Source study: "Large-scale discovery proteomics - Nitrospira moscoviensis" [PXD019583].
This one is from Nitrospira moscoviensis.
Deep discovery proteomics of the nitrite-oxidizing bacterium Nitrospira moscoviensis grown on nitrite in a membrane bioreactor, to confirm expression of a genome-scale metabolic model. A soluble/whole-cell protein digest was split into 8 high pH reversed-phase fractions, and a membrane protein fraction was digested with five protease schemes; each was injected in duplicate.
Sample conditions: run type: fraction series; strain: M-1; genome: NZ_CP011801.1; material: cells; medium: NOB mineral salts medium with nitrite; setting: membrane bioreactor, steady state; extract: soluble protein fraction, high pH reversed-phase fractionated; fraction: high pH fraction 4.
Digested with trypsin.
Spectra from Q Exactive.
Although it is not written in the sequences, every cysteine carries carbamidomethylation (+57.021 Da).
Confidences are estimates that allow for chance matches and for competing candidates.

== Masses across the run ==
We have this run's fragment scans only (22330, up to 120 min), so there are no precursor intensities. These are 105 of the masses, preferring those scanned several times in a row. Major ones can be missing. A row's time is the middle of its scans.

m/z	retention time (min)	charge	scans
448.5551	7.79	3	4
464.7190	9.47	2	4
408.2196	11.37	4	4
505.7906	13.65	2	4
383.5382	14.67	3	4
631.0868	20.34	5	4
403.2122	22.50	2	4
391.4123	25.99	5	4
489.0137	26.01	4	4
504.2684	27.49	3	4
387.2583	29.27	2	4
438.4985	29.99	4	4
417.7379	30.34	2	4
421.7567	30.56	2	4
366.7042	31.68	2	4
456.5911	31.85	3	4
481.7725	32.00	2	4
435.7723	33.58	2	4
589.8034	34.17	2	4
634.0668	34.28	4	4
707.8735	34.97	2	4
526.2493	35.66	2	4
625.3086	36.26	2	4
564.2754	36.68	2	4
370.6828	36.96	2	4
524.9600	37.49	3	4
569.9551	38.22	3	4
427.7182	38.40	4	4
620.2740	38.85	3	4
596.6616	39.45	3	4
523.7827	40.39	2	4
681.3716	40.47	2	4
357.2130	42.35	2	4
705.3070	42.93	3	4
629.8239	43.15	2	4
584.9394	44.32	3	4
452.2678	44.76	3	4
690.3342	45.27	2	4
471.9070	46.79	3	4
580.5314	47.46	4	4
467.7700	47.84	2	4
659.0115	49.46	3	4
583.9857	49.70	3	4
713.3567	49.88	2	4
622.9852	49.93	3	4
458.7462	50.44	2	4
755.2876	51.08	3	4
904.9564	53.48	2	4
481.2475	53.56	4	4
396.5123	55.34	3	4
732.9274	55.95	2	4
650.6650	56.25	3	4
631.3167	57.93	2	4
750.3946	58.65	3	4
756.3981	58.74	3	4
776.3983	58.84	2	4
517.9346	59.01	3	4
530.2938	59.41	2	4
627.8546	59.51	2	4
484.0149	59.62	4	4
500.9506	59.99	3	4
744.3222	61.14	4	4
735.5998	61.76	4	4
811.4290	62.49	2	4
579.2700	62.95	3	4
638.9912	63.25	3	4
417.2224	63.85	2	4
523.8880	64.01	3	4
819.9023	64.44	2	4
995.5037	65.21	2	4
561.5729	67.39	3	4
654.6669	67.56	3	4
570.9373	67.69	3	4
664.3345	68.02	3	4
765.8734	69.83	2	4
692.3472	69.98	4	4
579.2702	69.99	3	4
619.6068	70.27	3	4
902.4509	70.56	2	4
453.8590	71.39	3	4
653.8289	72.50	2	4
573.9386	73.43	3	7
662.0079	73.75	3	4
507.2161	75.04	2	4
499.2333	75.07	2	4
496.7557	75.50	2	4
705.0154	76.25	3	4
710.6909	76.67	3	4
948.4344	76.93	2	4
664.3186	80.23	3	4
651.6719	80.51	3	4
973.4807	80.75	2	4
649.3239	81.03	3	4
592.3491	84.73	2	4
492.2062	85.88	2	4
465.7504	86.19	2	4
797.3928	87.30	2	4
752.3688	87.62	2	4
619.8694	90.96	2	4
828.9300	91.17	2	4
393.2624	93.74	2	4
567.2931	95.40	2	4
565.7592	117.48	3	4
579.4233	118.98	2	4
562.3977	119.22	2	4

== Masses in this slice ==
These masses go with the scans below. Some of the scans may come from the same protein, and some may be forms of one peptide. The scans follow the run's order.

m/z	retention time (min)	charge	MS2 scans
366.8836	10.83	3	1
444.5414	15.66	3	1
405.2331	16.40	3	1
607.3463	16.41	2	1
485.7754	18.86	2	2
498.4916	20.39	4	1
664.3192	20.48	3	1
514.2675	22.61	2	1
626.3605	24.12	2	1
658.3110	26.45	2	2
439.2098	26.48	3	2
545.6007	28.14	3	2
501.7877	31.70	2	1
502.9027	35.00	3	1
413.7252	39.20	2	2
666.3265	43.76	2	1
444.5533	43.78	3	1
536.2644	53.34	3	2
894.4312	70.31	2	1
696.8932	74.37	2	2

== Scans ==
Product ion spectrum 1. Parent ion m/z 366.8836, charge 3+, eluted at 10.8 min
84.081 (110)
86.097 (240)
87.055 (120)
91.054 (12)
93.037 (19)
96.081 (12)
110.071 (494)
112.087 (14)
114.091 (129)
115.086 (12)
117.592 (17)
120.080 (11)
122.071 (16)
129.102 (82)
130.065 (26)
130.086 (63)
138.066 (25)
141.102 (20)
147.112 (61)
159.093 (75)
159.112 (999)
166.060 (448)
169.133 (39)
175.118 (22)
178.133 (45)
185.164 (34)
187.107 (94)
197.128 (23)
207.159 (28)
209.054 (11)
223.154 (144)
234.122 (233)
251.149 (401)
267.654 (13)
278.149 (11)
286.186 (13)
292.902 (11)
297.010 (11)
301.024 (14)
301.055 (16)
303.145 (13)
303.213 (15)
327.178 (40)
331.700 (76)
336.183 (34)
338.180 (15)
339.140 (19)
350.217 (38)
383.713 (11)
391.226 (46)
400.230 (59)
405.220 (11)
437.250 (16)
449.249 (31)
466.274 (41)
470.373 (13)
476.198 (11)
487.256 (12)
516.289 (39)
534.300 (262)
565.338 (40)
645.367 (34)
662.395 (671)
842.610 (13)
Putative IDs: {"SVIHPVYRK": "99%"}
Matched peaks: 84.081 = immonium K-NH3 | 86.097 = immonium L/I | 110.071 = immonium H | 112.087 = immonium R-NH3 | 129.102 = y1-H2O | 130.086 = y1-NH3 | 147.112 = y1 | 159.112 = a2 | 169.133 = internal-PV-CO | 187.107 = b2 | 197.128 = internal-PV | 223.154 = internal-IH-CO | 251.149 = internal-IH | 267.654 = b5^2 | 286.186 = y2-NH3 | 303.213 = y2 | 331.700 = y5^2 | 350.217 = internal-VIH | 400.230 = y6^2 | 437.250 = b4 | 449.249 = y3-NH3 | 466.274 = y3 | 516.289 = b5-H2O | 534.300 = b5 | 565.338 = y4 | 645.367 = y5-NH3 | 662.395 = y5

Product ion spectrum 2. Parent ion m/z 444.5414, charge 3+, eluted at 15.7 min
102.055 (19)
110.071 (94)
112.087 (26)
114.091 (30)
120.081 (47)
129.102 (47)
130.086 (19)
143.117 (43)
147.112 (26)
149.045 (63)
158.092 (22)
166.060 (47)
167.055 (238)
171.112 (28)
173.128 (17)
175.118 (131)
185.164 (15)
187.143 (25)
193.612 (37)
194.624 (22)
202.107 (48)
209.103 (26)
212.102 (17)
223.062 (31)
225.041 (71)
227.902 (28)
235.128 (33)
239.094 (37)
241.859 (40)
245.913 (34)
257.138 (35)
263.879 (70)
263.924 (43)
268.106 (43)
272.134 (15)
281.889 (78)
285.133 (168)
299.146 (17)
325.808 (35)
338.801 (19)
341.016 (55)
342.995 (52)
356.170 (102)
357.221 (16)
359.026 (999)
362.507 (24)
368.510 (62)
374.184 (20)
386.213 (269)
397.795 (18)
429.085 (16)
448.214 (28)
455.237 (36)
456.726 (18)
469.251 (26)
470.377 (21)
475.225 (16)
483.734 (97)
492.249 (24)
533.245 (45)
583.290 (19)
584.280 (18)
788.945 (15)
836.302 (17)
Putative IDs: {"FHAVETNM(+15.99)PNR": "99%"}
Matched peaks: 102.055 = immonium E | 110.071 = immonium H | 112.087 = immonium R-NH3 | 120.081 = immonium F | 158.092 = y1-NH3 | 175.118 = y1 | 193.612 = y3^2 | 257.138 = a2 | 272.134 = y2-NH3 | 285.133 = b2 | 356.170 = b3 | 386.213 = y3 | 455.237 = b4 | 469.251 = y4-CH4SO | 533.245 = y4 | 583.290 = y5-CH4SO | 584.280 = b5

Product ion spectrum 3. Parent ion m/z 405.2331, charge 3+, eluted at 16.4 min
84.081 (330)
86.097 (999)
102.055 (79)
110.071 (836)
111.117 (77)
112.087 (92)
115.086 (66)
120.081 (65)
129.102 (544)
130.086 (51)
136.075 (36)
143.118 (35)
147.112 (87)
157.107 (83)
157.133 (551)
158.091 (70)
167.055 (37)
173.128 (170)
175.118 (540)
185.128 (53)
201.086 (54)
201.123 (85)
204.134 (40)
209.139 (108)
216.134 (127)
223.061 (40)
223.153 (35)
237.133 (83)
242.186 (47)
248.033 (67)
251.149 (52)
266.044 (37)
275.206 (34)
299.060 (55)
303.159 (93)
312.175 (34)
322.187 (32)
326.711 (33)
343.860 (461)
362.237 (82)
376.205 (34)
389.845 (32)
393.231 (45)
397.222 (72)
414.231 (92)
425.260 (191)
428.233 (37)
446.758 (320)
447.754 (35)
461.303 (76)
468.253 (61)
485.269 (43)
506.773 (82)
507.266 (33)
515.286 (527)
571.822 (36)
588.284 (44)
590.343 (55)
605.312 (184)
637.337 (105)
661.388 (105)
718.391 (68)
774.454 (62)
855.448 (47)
Putative IDs: {"AIHVRPDLHR": "99%"}
Matched peaks: 86.097 = immonium L/I | 110.071 = immonium H | 112.087 = immonium R-NH3 | 157.107 = y1-H2O | 157.133 = a2 | 158.091 = y1-NH3 | 175.118 = y1 | 185.128 = b2 | 209.139 = internal-HV-CO | 223.153 = internal-IH-CO | 237.133 = internal-HV | 251.149 = internal-IH | 312.175 = y2 | 322.187 = b3 | 343.860 = y8^3 | 393.231 = internal-HVR | 397.222 = y6^2 | 425.260 = y3 | 446.758 = y7^2 | 468.253 = internal-VRPD | 506.773 = y8-NH3^2 | 515.286 = y8^2 | 571.822 = y9^2 | 637.337 = y5

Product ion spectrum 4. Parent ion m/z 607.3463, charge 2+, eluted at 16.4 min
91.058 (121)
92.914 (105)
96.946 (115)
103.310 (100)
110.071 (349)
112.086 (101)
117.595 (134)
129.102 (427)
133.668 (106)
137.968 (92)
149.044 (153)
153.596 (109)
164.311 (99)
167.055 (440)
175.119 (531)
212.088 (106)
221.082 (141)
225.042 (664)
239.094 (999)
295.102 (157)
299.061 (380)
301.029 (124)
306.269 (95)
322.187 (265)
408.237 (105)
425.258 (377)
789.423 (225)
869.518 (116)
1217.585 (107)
Same neutral mass as scan 3, in a different charge state and at about the same time. Recurring here: that scan's b3, y1 and y3.
Putative IDs: {"AIHVRPDLHR": "90%"}
Matched peaks: 110.071 = immonium H | 112.086 = immonium R-NH3 | 175.119 = y1 | 322.187 = b3 | 408.237 = y3-NH3 | 425.258 = y3 | 789.423 = b7

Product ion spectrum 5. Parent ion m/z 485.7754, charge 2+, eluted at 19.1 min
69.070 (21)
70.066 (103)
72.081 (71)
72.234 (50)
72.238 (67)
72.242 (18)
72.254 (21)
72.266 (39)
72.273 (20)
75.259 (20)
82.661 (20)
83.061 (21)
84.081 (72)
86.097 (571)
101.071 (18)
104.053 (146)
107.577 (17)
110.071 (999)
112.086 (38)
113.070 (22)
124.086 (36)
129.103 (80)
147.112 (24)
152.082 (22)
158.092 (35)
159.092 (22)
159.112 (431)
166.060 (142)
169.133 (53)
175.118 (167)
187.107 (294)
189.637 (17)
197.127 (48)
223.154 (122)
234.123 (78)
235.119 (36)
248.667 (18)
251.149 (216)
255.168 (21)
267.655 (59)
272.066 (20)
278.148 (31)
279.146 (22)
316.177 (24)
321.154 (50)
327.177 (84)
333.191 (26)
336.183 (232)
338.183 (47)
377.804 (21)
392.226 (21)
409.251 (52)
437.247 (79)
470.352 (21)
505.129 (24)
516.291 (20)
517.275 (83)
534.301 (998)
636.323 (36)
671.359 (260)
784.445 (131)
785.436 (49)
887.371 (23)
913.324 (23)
Relative to scan 1, this peptide measures about 128.09 Da lighter. The peaks in common include that scan's b2, b4, b5 and b5^2. Shifted by that mass, divided by the ion's charge: scan 1's y2 to 175.118 (y1 here), y3 to 338.183 (y2 here), y6^2 to 336.183 (y5^2 here).
Putative IDs: {"SVIHPVYR": "99%"}
Matched peaks: 70.066 = immonium P | 72.081 = immonium V | 86.097 = immonium L/I | 110.071 = immonium H | 112.086 = immonium R-NH3 | 158.092 = y1-NH3 | 159.112 = a2 | 169.133 = internal-PV-CO | 175.118 = y1 | 187.107 = b2 | 197.127 = internal-PV | 223.154 = internal-IH-CO | 235.119 = internal-HP | 251.149 = internal-IH | 267.655 = b5^2 | 321.154 = y2-NH3 | 336.183 = y5^2 | 338.183 = y2 | 409.251 = a4 | 437.247 = b4 | 516.291 = b5-H2O | 517.275 = y4-NH3 | 534.301 = b5 | 671.359 = y5 | 784.445 = y6

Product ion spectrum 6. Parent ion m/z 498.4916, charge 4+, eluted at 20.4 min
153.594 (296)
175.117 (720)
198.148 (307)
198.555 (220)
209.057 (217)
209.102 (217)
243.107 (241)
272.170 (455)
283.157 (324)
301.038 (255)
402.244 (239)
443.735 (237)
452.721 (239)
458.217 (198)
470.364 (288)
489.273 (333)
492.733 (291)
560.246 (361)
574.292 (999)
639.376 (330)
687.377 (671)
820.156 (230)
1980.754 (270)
Putative IDs: {"LKAHDEQNACHIGDQVR": "90%"}
Matched peaks: 175.117 = y1 | 209.102 = internal-AH | 243.107 = internal-QN | 283.157 = b5^2 | 402.244 = y3 | 492.733 = y8^2 | 560.246 = y14^3 | 574.292 = y5 | 687.377 = y6

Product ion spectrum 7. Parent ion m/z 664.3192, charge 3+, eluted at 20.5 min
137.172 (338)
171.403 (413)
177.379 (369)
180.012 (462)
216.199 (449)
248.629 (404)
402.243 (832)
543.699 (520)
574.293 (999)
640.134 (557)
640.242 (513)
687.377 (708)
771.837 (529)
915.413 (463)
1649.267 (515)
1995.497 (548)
Same neutral mass as scan 6, at another charge and at about the same time. Recurring here: that scan's y3, y5 and y6.
Putative IDs: {"LKAHDEQNACHIGDQVR": "60%", "another sequence or form": "40%"}
Matched peaks: 402.243 = y3 | 574.293 = y5 | 687.377 = y6

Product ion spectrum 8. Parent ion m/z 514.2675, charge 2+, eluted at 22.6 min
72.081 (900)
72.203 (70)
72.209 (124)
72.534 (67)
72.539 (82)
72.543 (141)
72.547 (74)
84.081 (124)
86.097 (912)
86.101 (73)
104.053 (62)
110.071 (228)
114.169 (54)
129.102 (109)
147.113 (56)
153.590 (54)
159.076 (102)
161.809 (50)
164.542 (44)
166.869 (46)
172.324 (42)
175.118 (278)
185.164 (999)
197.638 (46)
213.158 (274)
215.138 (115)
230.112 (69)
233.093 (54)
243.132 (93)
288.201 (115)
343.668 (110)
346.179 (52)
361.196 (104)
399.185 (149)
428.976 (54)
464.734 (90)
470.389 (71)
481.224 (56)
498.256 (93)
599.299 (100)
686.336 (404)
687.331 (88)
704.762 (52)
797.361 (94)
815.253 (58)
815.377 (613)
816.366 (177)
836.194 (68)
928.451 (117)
Putative IDs: {"VLESTHWR": "99%"}
Matched peaks: 72.081 = immonium V | 86.097 = immonium L/I | 110.071 = immonium H | 175.118 = y1 | 185.164 = a2 | 213.158 = b2 | 215.138 = internal-LE-CO | 243.132 = internal-LE | 343.668 = y5^2 | 361.196 = y2 | 399.185 = y6-H2O^2 | 464.734 = y7^2 | 481.224 = y3-NH3 | 498.256 = y3 | 599.299 = y4 | 686.336 = y5 | 797.361 = y6-H2O | 815.377 = y6 | 928.451 = y7

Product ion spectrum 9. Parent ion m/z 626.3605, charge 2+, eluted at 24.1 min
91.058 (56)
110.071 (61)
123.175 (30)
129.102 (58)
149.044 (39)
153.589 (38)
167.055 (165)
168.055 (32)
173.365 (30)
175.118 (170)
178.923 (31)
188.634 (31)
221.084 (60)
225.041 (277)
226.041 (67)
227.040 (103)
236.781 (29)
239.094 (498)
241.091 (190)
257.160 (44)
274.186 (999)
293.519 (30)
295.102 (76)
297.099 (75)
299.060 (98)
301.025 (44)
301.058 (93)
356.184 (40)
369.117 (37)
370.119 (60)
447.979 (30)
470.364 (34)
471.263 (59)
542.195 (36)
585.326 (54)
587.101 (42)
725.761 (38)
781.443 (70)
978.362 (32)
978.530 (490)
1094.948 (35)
Putative IDs: {"VGGTRPVPVDVR": "90%"}
Matched peaks: 129.102 = a2 | 175.118 = y1 | 257.160 = y2-NH3 | 274.186 = y2 | 471.263 = b5 | 585.326 = y5 | 781.443 = y7 | 978.530 = b10

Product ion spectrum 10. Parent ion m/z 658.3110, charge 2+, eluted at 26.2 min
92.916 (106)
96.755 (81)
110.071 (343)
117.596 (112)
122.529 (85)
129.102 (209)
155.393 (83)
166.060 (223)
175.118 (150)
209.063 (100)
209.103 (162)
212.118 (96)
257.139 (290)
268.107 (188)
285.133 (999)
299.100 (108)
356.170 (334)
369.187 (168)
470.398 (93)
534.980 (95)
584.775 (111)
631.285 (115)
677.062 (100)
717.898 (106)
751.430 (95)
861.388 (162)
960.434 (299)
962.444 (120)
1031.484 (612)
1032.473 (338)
Compared with scan 2, the neutral mass is about 15.99 Da lighter. Shared peaks include scan 2's b2, b3 and y1.
Putative IDs: {"FHAVETNMPNR": "99%"}
Matched peaks: 110.071 = immonium H | 175.118 = y1 | 209.103 = internal-HA | 257.139 = a2 | 285.133 = b2 | 356.170 = b3 | 369.187 = y3-NH3 | 584.775 = y10^2 | 631.285 = y5 | 861.388 = y7 | 1031.484 = y9

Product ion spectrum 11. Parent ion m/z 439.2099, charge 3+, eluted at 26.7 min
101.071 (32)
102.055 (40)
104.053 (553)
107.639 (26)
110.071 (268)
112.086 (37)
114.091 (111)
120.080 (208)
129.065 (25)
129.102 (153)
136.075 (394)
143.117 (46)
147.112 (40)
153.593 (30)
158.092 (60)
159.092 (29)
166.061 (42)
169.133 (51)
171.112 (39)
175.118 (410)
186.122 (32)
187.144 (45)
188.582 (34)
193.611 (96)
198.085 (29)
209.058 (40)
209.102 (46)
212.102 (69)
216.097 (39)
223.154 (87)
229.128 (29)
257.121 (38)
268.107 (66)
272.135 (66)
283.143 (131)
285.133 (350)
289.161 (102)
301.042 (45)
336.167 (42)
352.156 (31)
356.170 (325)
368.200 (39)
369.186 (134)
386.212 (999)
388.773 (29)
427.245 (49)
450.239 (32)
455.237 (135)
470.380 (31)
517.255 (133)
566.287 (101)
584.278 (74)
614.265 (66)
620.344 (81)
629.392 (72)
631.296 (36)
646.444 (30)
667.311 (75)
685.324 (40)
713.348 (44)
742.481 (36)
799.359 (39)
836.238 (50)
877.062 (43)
Same neutral mass as scan 10, at another charge and at about the same time. Recurring here: that scan's b2, b3, y1 and y5.
Putative IDs: {"FHAVETNMPNR": "99%"}
Matched peaks: 102.055 = immonium E | 104.053 = immonium M | 110.071 = immonium H | 112.086 = immonium R-NH3 | 120.080 = immonium F | 143.117 = internal-AV-CO | 158.092 = y1-NH3 | 171.112 = internal-AV | 175.118 = y1 | 193.611 = y3^2 | 198.085 = internal-TN-H2O | 209.102 = internal-HA | 212.102 = internal-PN | 216.097 = internal-TN | 272.135 = y2-NH3 | 285.133 = b2 | 289.161 = y2 | 356.170 = b3 | 368.200 = y3-H2O | 369.186 = y3-NH3 | 386.212 = y3 | 427.245 = a4 | 455.237 = b4 | 517.255 = y4 | 584.278 = b5 | 614.265 = y5-NH3 | 631.296 = y5 | 667.311 = b6-H2O | 685.324 = b6 | 799.359 = b7

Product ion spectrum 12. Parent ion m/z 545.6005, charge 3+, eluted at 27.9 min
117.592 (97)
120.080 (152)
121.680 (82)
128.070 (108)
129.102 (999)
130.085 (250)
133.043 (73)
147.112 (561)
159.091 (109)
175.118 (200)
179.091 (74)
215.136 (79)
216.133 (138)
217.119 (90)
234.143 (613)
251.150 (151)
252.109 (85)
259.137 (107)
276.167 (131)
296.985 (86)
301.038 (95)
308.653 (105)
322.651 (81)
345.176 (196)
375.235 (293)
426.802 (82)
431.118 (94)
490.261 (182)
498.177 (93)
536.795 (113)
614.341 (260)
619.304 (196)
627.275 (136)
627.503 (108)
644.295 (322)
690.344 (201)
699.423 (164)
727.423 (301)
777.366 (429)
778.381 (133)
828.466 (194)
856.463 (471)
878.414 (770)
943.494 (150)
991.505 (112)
Putative IDs: {"KAFCHITSAEDVTR": "99%"}
Matched peaks: 120.080 = immonium F | 133.043 = immonium C(cam) | 175.118 = y1 | 259.137 = y2-NH3 | 276.167 = y2 | 322.651 = b5^2 | 375.235 = y3 | 490.261 = y4 | 619.304 = y5 | 627.275 = b5-NH3 | 644.295 = b5 | 690.344 = y6 | 777.366 = y7 | 878.414 = y8 | 991.505 = y9
Further peaks fit a co-eluting peptide: RAVTWLESK, 2+, precursor 545.30. Ions: 147.112 = y1 | 234.143 = y2 | 614.341 = b5 | 727.423 = b6 | 856.463 = b7 | 943.494 = b8

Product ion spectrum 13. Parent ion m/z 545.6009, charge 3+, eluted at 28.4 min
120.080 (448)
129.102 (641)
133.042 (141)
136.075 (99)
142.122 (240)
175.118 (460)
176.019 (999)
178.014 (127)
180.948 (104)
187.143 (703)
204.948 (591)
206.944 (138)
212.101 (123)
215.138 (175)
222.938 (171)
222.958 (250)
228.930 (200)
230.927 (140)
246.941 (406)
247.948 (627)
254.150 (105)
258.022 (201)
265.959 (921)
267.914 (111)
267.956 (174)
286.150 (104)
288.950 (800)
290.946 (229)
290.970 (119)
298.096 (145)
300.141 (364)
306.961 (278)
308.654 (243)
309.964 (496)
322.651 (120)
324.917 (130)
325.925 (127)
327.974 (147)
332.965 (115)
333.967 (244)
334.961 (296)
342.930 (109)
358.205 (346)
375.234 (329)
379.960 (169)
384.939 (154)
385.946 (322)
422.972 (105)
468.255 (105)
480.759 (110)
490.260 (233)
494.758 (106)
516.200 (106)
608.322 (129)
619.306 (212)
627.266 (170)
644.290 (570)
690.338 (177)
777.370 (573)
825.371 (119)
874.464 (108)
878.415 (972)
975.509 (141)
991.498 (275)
Same precursor as scan 12 and at about the same time. The peaks in common include that scan's y1, y3, y4, y5, y6, y7, y8 and y9.
Putative IDs: {"KAFCHITSAEDVTR": "99%"}
Matched peaks: 120.080 = immonium F | 133.042 = immonium C(cam) | 175.118 = y1 | 322.651 = b5^2 | 358.205 = y3-NH3 | 375.234 = y3 | 490.260 = y4 | 516.200 = internal-AFCH | 619.306 = y5 | 627.266 = b5-NH3 | 644.290 = b5 | 690.338 = y6 | 777.370 = y7 | 878.415 = y8 | 991.498 = y9

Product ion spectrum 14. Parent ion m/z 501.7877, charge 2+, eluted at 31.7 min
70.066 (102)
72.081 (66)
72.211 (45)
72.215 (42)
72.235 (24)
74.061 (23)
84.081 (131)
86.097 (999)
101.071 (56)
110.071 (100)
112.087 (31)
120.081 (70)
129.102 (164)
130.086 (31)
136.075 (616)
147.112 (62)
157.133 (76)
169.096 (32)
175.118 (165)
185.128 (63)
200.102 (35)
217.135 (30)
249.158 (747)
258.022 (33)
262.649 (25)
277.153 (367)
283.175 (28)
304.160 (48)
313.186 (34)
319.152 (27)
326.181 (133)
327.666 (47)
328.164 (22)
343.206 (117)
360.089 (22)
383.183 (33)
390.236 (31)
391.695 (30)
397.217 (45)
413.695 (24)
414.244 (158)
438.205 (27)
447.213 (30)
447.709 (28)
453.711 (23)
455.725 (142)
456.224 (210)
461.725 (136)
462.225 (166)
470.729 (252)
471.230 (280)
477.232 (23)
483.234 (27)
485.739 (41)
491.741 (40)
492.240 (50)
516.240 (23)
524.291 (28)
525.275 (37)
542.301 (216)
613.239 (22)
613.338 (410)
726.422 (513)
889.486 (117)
Putative IDs: {"IYLAQAPAR": "99%"}
Matched peaks: 70.066 = immonium P | 86.097 = immonium L/I | 101.071 = immonium Q | 112.087 = immonium R-NH3 | 136.075 = immonium Y | 157.133 = internal-LA-CO | 169.096 = internal-AP | 175.118 = y1 | 185.128 = internal-LA | 200.102 = internal-AQ | 249.158 = a2 | 277.153 = b2 | 313.186 = internal-LAQ | 326.181 = y3-NH3 | 343.206 = y3 | 390.236 = b3 | 397.217 = y4-NH3 | 414.244 = y4 | 525.275 = y5-NH3 | 542.301 = y5 | 613.338 = y6 | 726.422 = y7 | 889.486 = y8

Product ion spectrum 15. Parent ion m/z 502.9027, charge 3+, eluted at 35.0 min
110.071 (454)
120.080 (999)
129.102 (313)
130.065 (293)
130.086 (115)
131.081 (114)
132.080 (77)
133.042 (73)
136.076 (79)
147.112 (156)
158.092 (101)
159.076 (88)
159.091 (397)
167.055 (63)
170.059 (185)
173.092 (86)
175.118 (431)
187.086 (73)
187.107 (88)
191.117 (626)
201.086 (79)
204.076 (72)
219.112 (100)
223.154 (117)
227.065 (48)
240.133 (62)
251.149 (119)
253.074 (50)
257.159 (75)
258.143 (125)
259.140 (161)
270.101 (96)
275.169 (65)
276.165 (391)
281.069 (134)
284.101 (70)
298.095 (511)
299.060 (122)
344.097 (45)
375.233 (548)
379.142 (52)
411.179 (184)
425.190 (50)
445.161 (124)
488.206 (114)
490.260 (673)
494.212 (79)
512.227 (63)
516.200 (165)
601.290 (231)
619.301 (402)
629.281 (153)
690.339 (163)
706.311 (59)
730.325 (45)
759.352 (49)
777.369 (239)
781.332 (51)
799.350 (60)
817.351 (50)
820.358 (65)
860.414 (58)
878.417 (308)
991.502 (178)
Against scan 12, the neutral mass is about 128.09 Da lighter. Recurring here: that scan's y2, y3, y4, y5, y6, y7, y8 and y9. Moved by the same mass: scan 12's b5 to 516.200 (b4 here).
Putative IDs: {"AFCHITSAEDVTR": "99%"}
Matched peaks: 110.071 = immonium H | 120.080 = immonium F | 131.081 = internal-SA-CO | 133.042 = immonium C(cam) | 158.092 = y1-NH3 | 159.076 = internal-SA | 173.092 = internal-AE-CO | 175.118 = y1 | 191.117 = a2 | 201.086 = internal-AE | 219.112 = b2 | 223.154 = internal-HI-CO | 251.149 = internal-HI | 259.140 = y2-NH3 | 270.101 = internal-CH-CO | 276.165 = y2 | 298.095 = internal-CH | 375.233 = y3 | 379.142 = b3 | 411.179 = internal-CHI | 445.161 = internal-FCH | 488.206 = a4 | 490.260 = y4 | 512.227 = internal-CHIT | 516.200 = b4 | 601.290 = y5-H2O | 619.301 = y5 | 629.281 = b5 | 690.339 = y6 | 730.325 = b6 | 777.369 = y7 | 799.350 = b7-H2O | 860.414 = y8-H2O | 878.417 = y8 | 991.502 = y9

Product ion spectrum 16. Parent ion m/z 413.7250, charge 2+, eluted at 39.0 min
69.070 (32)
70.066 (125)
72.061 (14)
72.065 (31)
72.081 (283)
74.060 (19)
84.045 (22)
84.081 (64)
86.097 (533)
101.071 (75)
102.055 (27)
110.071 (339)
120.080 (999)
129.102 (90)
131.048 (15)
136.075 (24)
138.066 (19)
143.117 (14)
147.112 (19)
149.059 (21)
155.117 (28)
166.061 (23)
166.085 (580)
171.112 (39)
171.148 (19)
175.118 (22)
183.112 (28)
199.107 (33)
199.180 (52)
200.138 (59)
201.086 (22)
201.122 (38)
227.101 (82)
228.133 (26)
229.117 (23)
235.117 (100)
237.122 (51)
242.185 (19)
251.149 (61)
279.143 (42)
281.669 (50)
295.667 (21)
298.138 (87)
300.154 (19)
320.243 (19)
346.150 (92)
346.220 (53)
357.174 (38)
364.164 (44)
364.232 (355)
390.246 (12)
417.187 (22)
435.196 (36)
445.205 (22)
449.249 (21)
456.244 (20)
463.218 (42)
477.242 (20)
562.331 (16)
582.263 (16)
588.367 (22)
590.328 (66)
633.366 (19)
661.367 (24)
Putative IDs: {"IIHPEAF": "75%", "another sequence or form": "25%"}
Matched peaks: 70.066 = immonium P | 84.045 = immonium E-H2O | 86.097 = immonium L/I | 102.055 = immonium E | 110.071 = immonium H | 120.080 = immonium F | 166.085 = y1 | 199.107 = internal-PE-CO | 199.180 = a2 | 201.086 = internal-EA | 227.101 = internal-PE | 235.117 = internal-HP | 237.122 = y2 | 251.149 = internal-IH | 295.667 = b5^2 | 298.138 = internal-PEA | 346.220 = b3-H2O | 364.232 = b3 | 435.196 = internal-HPEA | 445.205 = y4-H2O | 463.218 = y4 | 477.242 = internal-IHPE | 562.331 = a5 | 582.263 = y5-H2O | 590.328 = b5 | 633.366 = a6 | 661.367 = b6

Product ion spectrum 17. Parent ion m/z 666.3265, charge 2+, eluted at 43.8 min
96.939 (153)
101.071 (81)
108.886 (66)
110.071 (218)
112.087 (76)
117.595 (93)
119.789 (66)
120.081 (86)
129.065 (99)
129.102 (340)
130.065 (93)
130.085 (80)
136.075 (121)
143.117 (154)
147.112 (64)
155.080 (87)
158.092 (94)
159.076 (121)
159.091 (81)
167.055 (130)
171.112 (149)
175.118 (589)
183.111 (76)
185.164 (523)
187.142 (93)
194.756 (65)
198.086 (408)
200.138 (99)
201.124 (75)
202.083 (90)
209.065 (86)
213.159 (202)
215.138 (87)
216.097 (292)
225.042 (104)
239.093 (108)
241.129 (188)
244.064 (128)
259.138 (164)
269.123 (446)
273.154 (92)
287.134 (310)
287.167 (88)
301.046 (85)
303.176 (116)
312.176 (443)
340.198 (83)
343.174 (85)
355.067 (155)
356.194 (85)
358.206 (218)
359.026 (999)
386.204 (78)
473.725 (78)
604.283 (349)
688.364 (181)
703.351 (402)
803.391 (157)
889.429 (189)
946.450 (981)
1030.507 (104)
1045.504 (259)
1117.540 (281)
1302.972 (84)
Putative IDs: {"AGSAVGWVYEHR": "99%"}
Matched peaks: 101.071 = a2 | 110.071 = immonium H | 112.087 = immonium R-NH3 | 129.065 = b2 | 136.075 = immonium Y | 143.117 = internal-AV-CO | 158.092 = y1-NH3 | 159.076 = internal-SA | 159.091 = immonium W | 171.112 = internal-AV | 175.118 = y1 | 198.086 = b3-H2O | 216.097 = b3 | 259.138 = a4 | 269.123 = b4-H2O | 287.134 = b4 | 312.176 = y2 | 343.174 = internal-VGW | 358.206 = a5 | 386.204 = b5 | 473.725 = y7^2 | 604.283 = y4 | 703.351 = y5 | 889.429 = y6 | 946.450 = y7

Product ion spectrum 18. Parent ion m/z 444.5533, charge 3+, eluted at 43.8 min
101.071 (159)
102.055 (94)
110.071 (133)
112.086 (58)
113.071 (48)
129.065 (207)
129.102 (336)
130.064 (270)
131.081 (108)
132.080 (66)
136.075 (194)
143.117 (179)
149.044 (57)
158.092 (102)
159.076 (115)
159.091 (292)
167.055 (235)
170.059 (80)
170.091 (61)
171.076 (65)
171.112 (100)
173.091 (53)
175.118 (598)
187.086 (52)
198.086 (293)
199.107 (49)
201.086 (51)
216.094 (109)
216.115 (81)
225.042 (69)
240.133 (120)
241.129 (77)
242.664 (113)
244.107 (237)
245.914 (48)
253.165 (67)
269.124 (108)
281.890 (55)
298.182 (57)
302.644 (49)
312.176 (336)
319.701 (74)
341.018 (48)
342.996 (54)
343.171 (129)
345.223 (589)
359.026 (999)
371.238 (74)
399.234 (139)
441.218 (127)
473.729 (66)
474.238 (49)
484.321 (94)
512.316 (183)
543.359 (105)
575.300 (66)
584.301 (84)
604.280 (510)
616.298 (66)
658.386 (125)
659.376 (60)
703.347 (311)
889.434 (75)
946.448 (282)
Same neutral mass as scan 17, in a different charge state and at about the same time. The peaks in common include scan 17's b3, y1, y2, y4, y5, y6, y7 and y7^2.
Putative IDs: {"AGSAVGWVYEHR": "99%"}
Matched peaks: 101.071 = a2 | 102.055 = immonium E | 110.071 = immonium H | 112.086 = immonium R-NH3 | 129.065 = b2 | 131.081 = internal-SA-CO | 136.075 = immonium Y | 143.117 = internal-AV-CO | 158.092 = y1-NH3 | 159.076 = internal-SA | 159.091 = immonium W | 171.112 = internal-AV | 175.118 = y1 | 198.086 = b3-H2O | 216.094 = b3 | 244.107 = internal-GW | 269.124 = b4-H2O | 302.644 = y4^2 | 312.176 = y2 | 343.171 = y5-H2O^2 | 441.218 = y3 | 473.729 = y7^2 | 604.280 = y4 | 703.347 = y5 | 889.434 = y6 | 946.448 = y7
Further peaks fit a co-eluting peptide: IRELM(+15.99)AEEKDVVGLR, 4+, precursor 444.24. Ions: 345.223 = y3 | 399.234 = b3 | 512.316 = b4 | 543.359 = y5 | 658.386 = y6

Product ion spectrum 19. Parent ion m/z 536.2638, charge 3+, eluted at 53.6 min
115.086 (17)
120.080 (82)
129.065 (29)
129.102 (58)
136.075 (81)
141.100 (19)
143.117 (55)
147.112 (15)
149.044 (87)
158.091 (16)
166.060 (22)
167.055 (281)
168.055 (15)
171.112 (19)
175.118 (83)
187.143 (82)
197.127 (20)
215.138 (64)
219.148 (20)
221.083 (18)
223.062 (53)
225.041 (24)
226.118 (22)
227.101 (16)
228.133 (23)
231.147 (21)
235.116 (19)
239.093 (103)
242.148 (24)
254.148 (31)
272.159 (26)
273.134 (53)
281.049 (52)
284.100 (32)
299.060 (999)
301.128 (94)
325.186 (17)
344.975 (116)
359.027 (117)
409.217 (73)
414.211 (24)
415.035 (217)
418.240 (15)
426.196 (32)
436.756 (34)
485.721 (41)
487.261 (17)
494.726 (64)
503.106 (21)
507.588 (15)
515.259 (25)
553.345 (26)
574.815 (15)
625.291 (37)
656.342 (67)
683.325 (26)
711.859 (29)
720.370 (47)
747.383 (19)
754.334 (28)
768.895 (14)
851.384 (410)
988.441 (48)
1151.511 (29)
Putative IDs: {"AGITLYHPETDSFR": "99%"}
Matched peaks: 120.080 = immonium F | 129.065 = b2 | 136.075 = immonium Y | 158.091 = y1-NH3 | 175.118 = y1 | 242.148 = b3 | 254.148 = internal-GIT-H2O | 272.159 = internal-GIT | 325.186 = b4-H2O | 409.217 = y3 | 414.211 = internal-LYH | 426.196 = y7^2 | 485.721 = y8-H2O^2 | 494.726 = y8^2 | 515.259 = internal-TLYH | 625.291 = y5 | 683.325 = y11^2 | 754.334 = y6 | 851.384 = y7 | 988.441 = y8 | 1151.511 = y9

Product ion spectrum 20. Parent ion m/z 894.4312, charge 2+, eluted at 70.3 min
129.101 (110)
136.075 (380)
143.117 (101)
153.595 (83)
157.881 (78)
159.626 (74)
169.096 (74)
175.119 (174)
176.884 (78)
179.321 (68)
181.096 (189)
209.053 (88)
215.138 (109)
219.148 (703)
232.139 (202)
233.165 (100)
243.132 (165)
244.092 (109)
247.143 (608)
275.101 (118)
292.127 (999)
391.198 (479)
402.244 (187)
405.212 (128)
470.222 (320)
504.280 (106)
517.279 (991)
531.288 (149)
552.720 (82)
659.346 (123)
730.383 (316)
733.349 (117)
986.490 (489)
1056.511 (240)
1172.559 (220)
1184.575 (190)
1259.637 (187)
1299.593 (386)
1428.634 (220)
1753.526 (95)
Putative IDs: {"VFLEDQYYAQEGLGR": "99%"}
Matched peaks: 136.075 = immonium Y | 175.119 = y1 | 215.138 = internal-LE-CO | 219.148 = a2 | 232.139 = y2 | 243.132 = internal-LE | 244.092 = internal-DQ | 247.143 = b2 | 402.244 = y4 | 531.288 = y5 | 659.346 = y6 | 730.383 = y7 | 1056.511 = y9 | 1184.575 = y10 | 1299.593 = y11 | 1428.634 = y12
Further peaks fit a co-eluting peptide: YQVLLGEPGVTDPAAMK, 2+, precursor 894.96. Ions: 292.127 = b2 | 391.198 = b3 | 504.280 = b4 | 517.279 = y5 | 733.349 = y7 | 986.490 = y10 | 1172.559 = y12

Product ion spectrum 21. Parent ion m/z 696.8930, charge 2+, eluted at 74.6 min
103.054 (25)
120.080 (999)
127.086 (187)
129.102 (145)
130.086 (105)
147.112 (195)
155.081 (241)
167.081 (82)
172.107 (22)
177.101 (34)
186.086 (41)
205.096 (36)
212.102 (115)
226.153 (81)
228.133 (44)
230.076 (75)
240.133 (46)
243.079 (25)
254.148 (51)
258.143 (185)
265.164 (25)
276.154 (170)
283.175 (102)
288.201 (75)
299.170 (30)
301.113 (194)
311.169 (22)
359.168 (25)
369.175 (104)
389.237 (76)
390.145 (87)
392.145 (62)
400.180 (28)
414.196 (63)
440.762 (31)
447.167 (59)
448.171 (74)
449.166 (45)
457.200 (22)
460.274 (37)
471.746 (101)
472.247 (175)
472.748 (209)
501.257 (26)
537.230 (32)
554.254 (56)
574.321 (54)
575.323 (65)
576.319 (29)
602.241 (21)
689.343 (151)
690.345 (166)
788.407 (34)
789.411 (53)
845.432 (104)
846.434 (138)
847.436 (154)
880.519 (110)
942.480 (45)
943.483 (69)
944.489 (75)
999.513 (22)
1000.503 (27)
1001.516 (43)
Putative IDs: {"LNADVPPLVADLR": "90%"}
Matched peaks: 228.133 = b2 | 288.201 = y2 | 299.170 = b3 | 414.196 = b4 | 440.762 = y8^2 | 574.321 = y11-H2O^2 | 690.345 = b7-NH3 | 880.519 = y8

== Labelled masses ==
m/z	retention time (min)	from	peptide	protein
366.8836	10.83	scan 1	SVIHPVYRK	rpsQ
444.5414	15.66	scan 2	FHAVETNM(+15.99)PNR	nifA
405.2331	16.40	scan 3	AIHVRPDLHR	nifA
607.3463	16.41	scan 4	AIHVRPDLHR	nifA
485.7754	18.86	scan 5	SVIHPVYR	rpsQ
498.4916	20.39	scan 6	LKAHDEQNACHIGDQVR	rpsQ
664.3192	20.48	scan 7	LKAHDEQNACHIGDQVR (uncertain)	rpsQ, if the peptide is right
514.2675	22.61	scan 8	VLESTHWR	nifA
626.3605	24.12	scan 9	VGGTRPVPVDVR	nifA
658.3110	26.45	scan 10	FHAVETNMPNR	nifA
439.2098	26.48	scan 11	FHAVETNMPNR	nifA
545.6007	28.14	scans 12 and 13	KAFCHITSAEDVTR	Putative beta-phosphoglucomutase (A0A0K2GA83)
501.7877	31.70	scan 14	IYLAQAPAR	Putative Vitamin B12 import system, periplasmic binding protein BtuF (A0A0K2GCB6)
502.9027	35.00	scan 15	AFCHITSAEDVTR	Putative beta-phosphoglucomutase (A0A0K2GA83)
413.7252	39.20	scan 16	IIHPEAF (uncertain)	Putative Vitamin B12 import system, periplasmic binding protein BtuF (A0A0K2GCB6), if the peptide is right
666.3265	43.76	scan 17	AGSAVGWVYEHR	nifA
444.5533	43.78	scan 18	AGSAVGWVYEHR	nifA
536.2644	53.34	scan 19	AGITLYHPETDSFR	nifA
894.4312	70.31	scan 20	VFLEDQYYAQEGLGR	nifA
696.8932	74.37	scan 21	LNADVPPLVADLR	DUF948 domain-containing protein (A0A0K2GFT8)

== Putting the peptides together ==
- Scans 1, 5 and 6: 3 peptides of Small ribosomal subunit protein uS17 (rpsQ, A0A0K2G9L5). These scans cover residues 30-38 and 46-62 of its 87 residues. Scan 7 may belong here too.
- Scans 2, 3, 4, 8, 9, 10, 11, 17, 18, 19 and 20: 7 peptides of Nif-specific regulatory protein NifA (nifA, A0A0K2GIZ6). These scans cover residues 44-68, 79-100, 103-117, 322-333 and 465-472 of its 508 residues.
- Scans 12, 13 and 15: 2 peptides of Putative beta-phosphoglucomutase (NITMOv2_1428, A0A0K2GA83). These scans cover residues 128-141 of its 228 residues.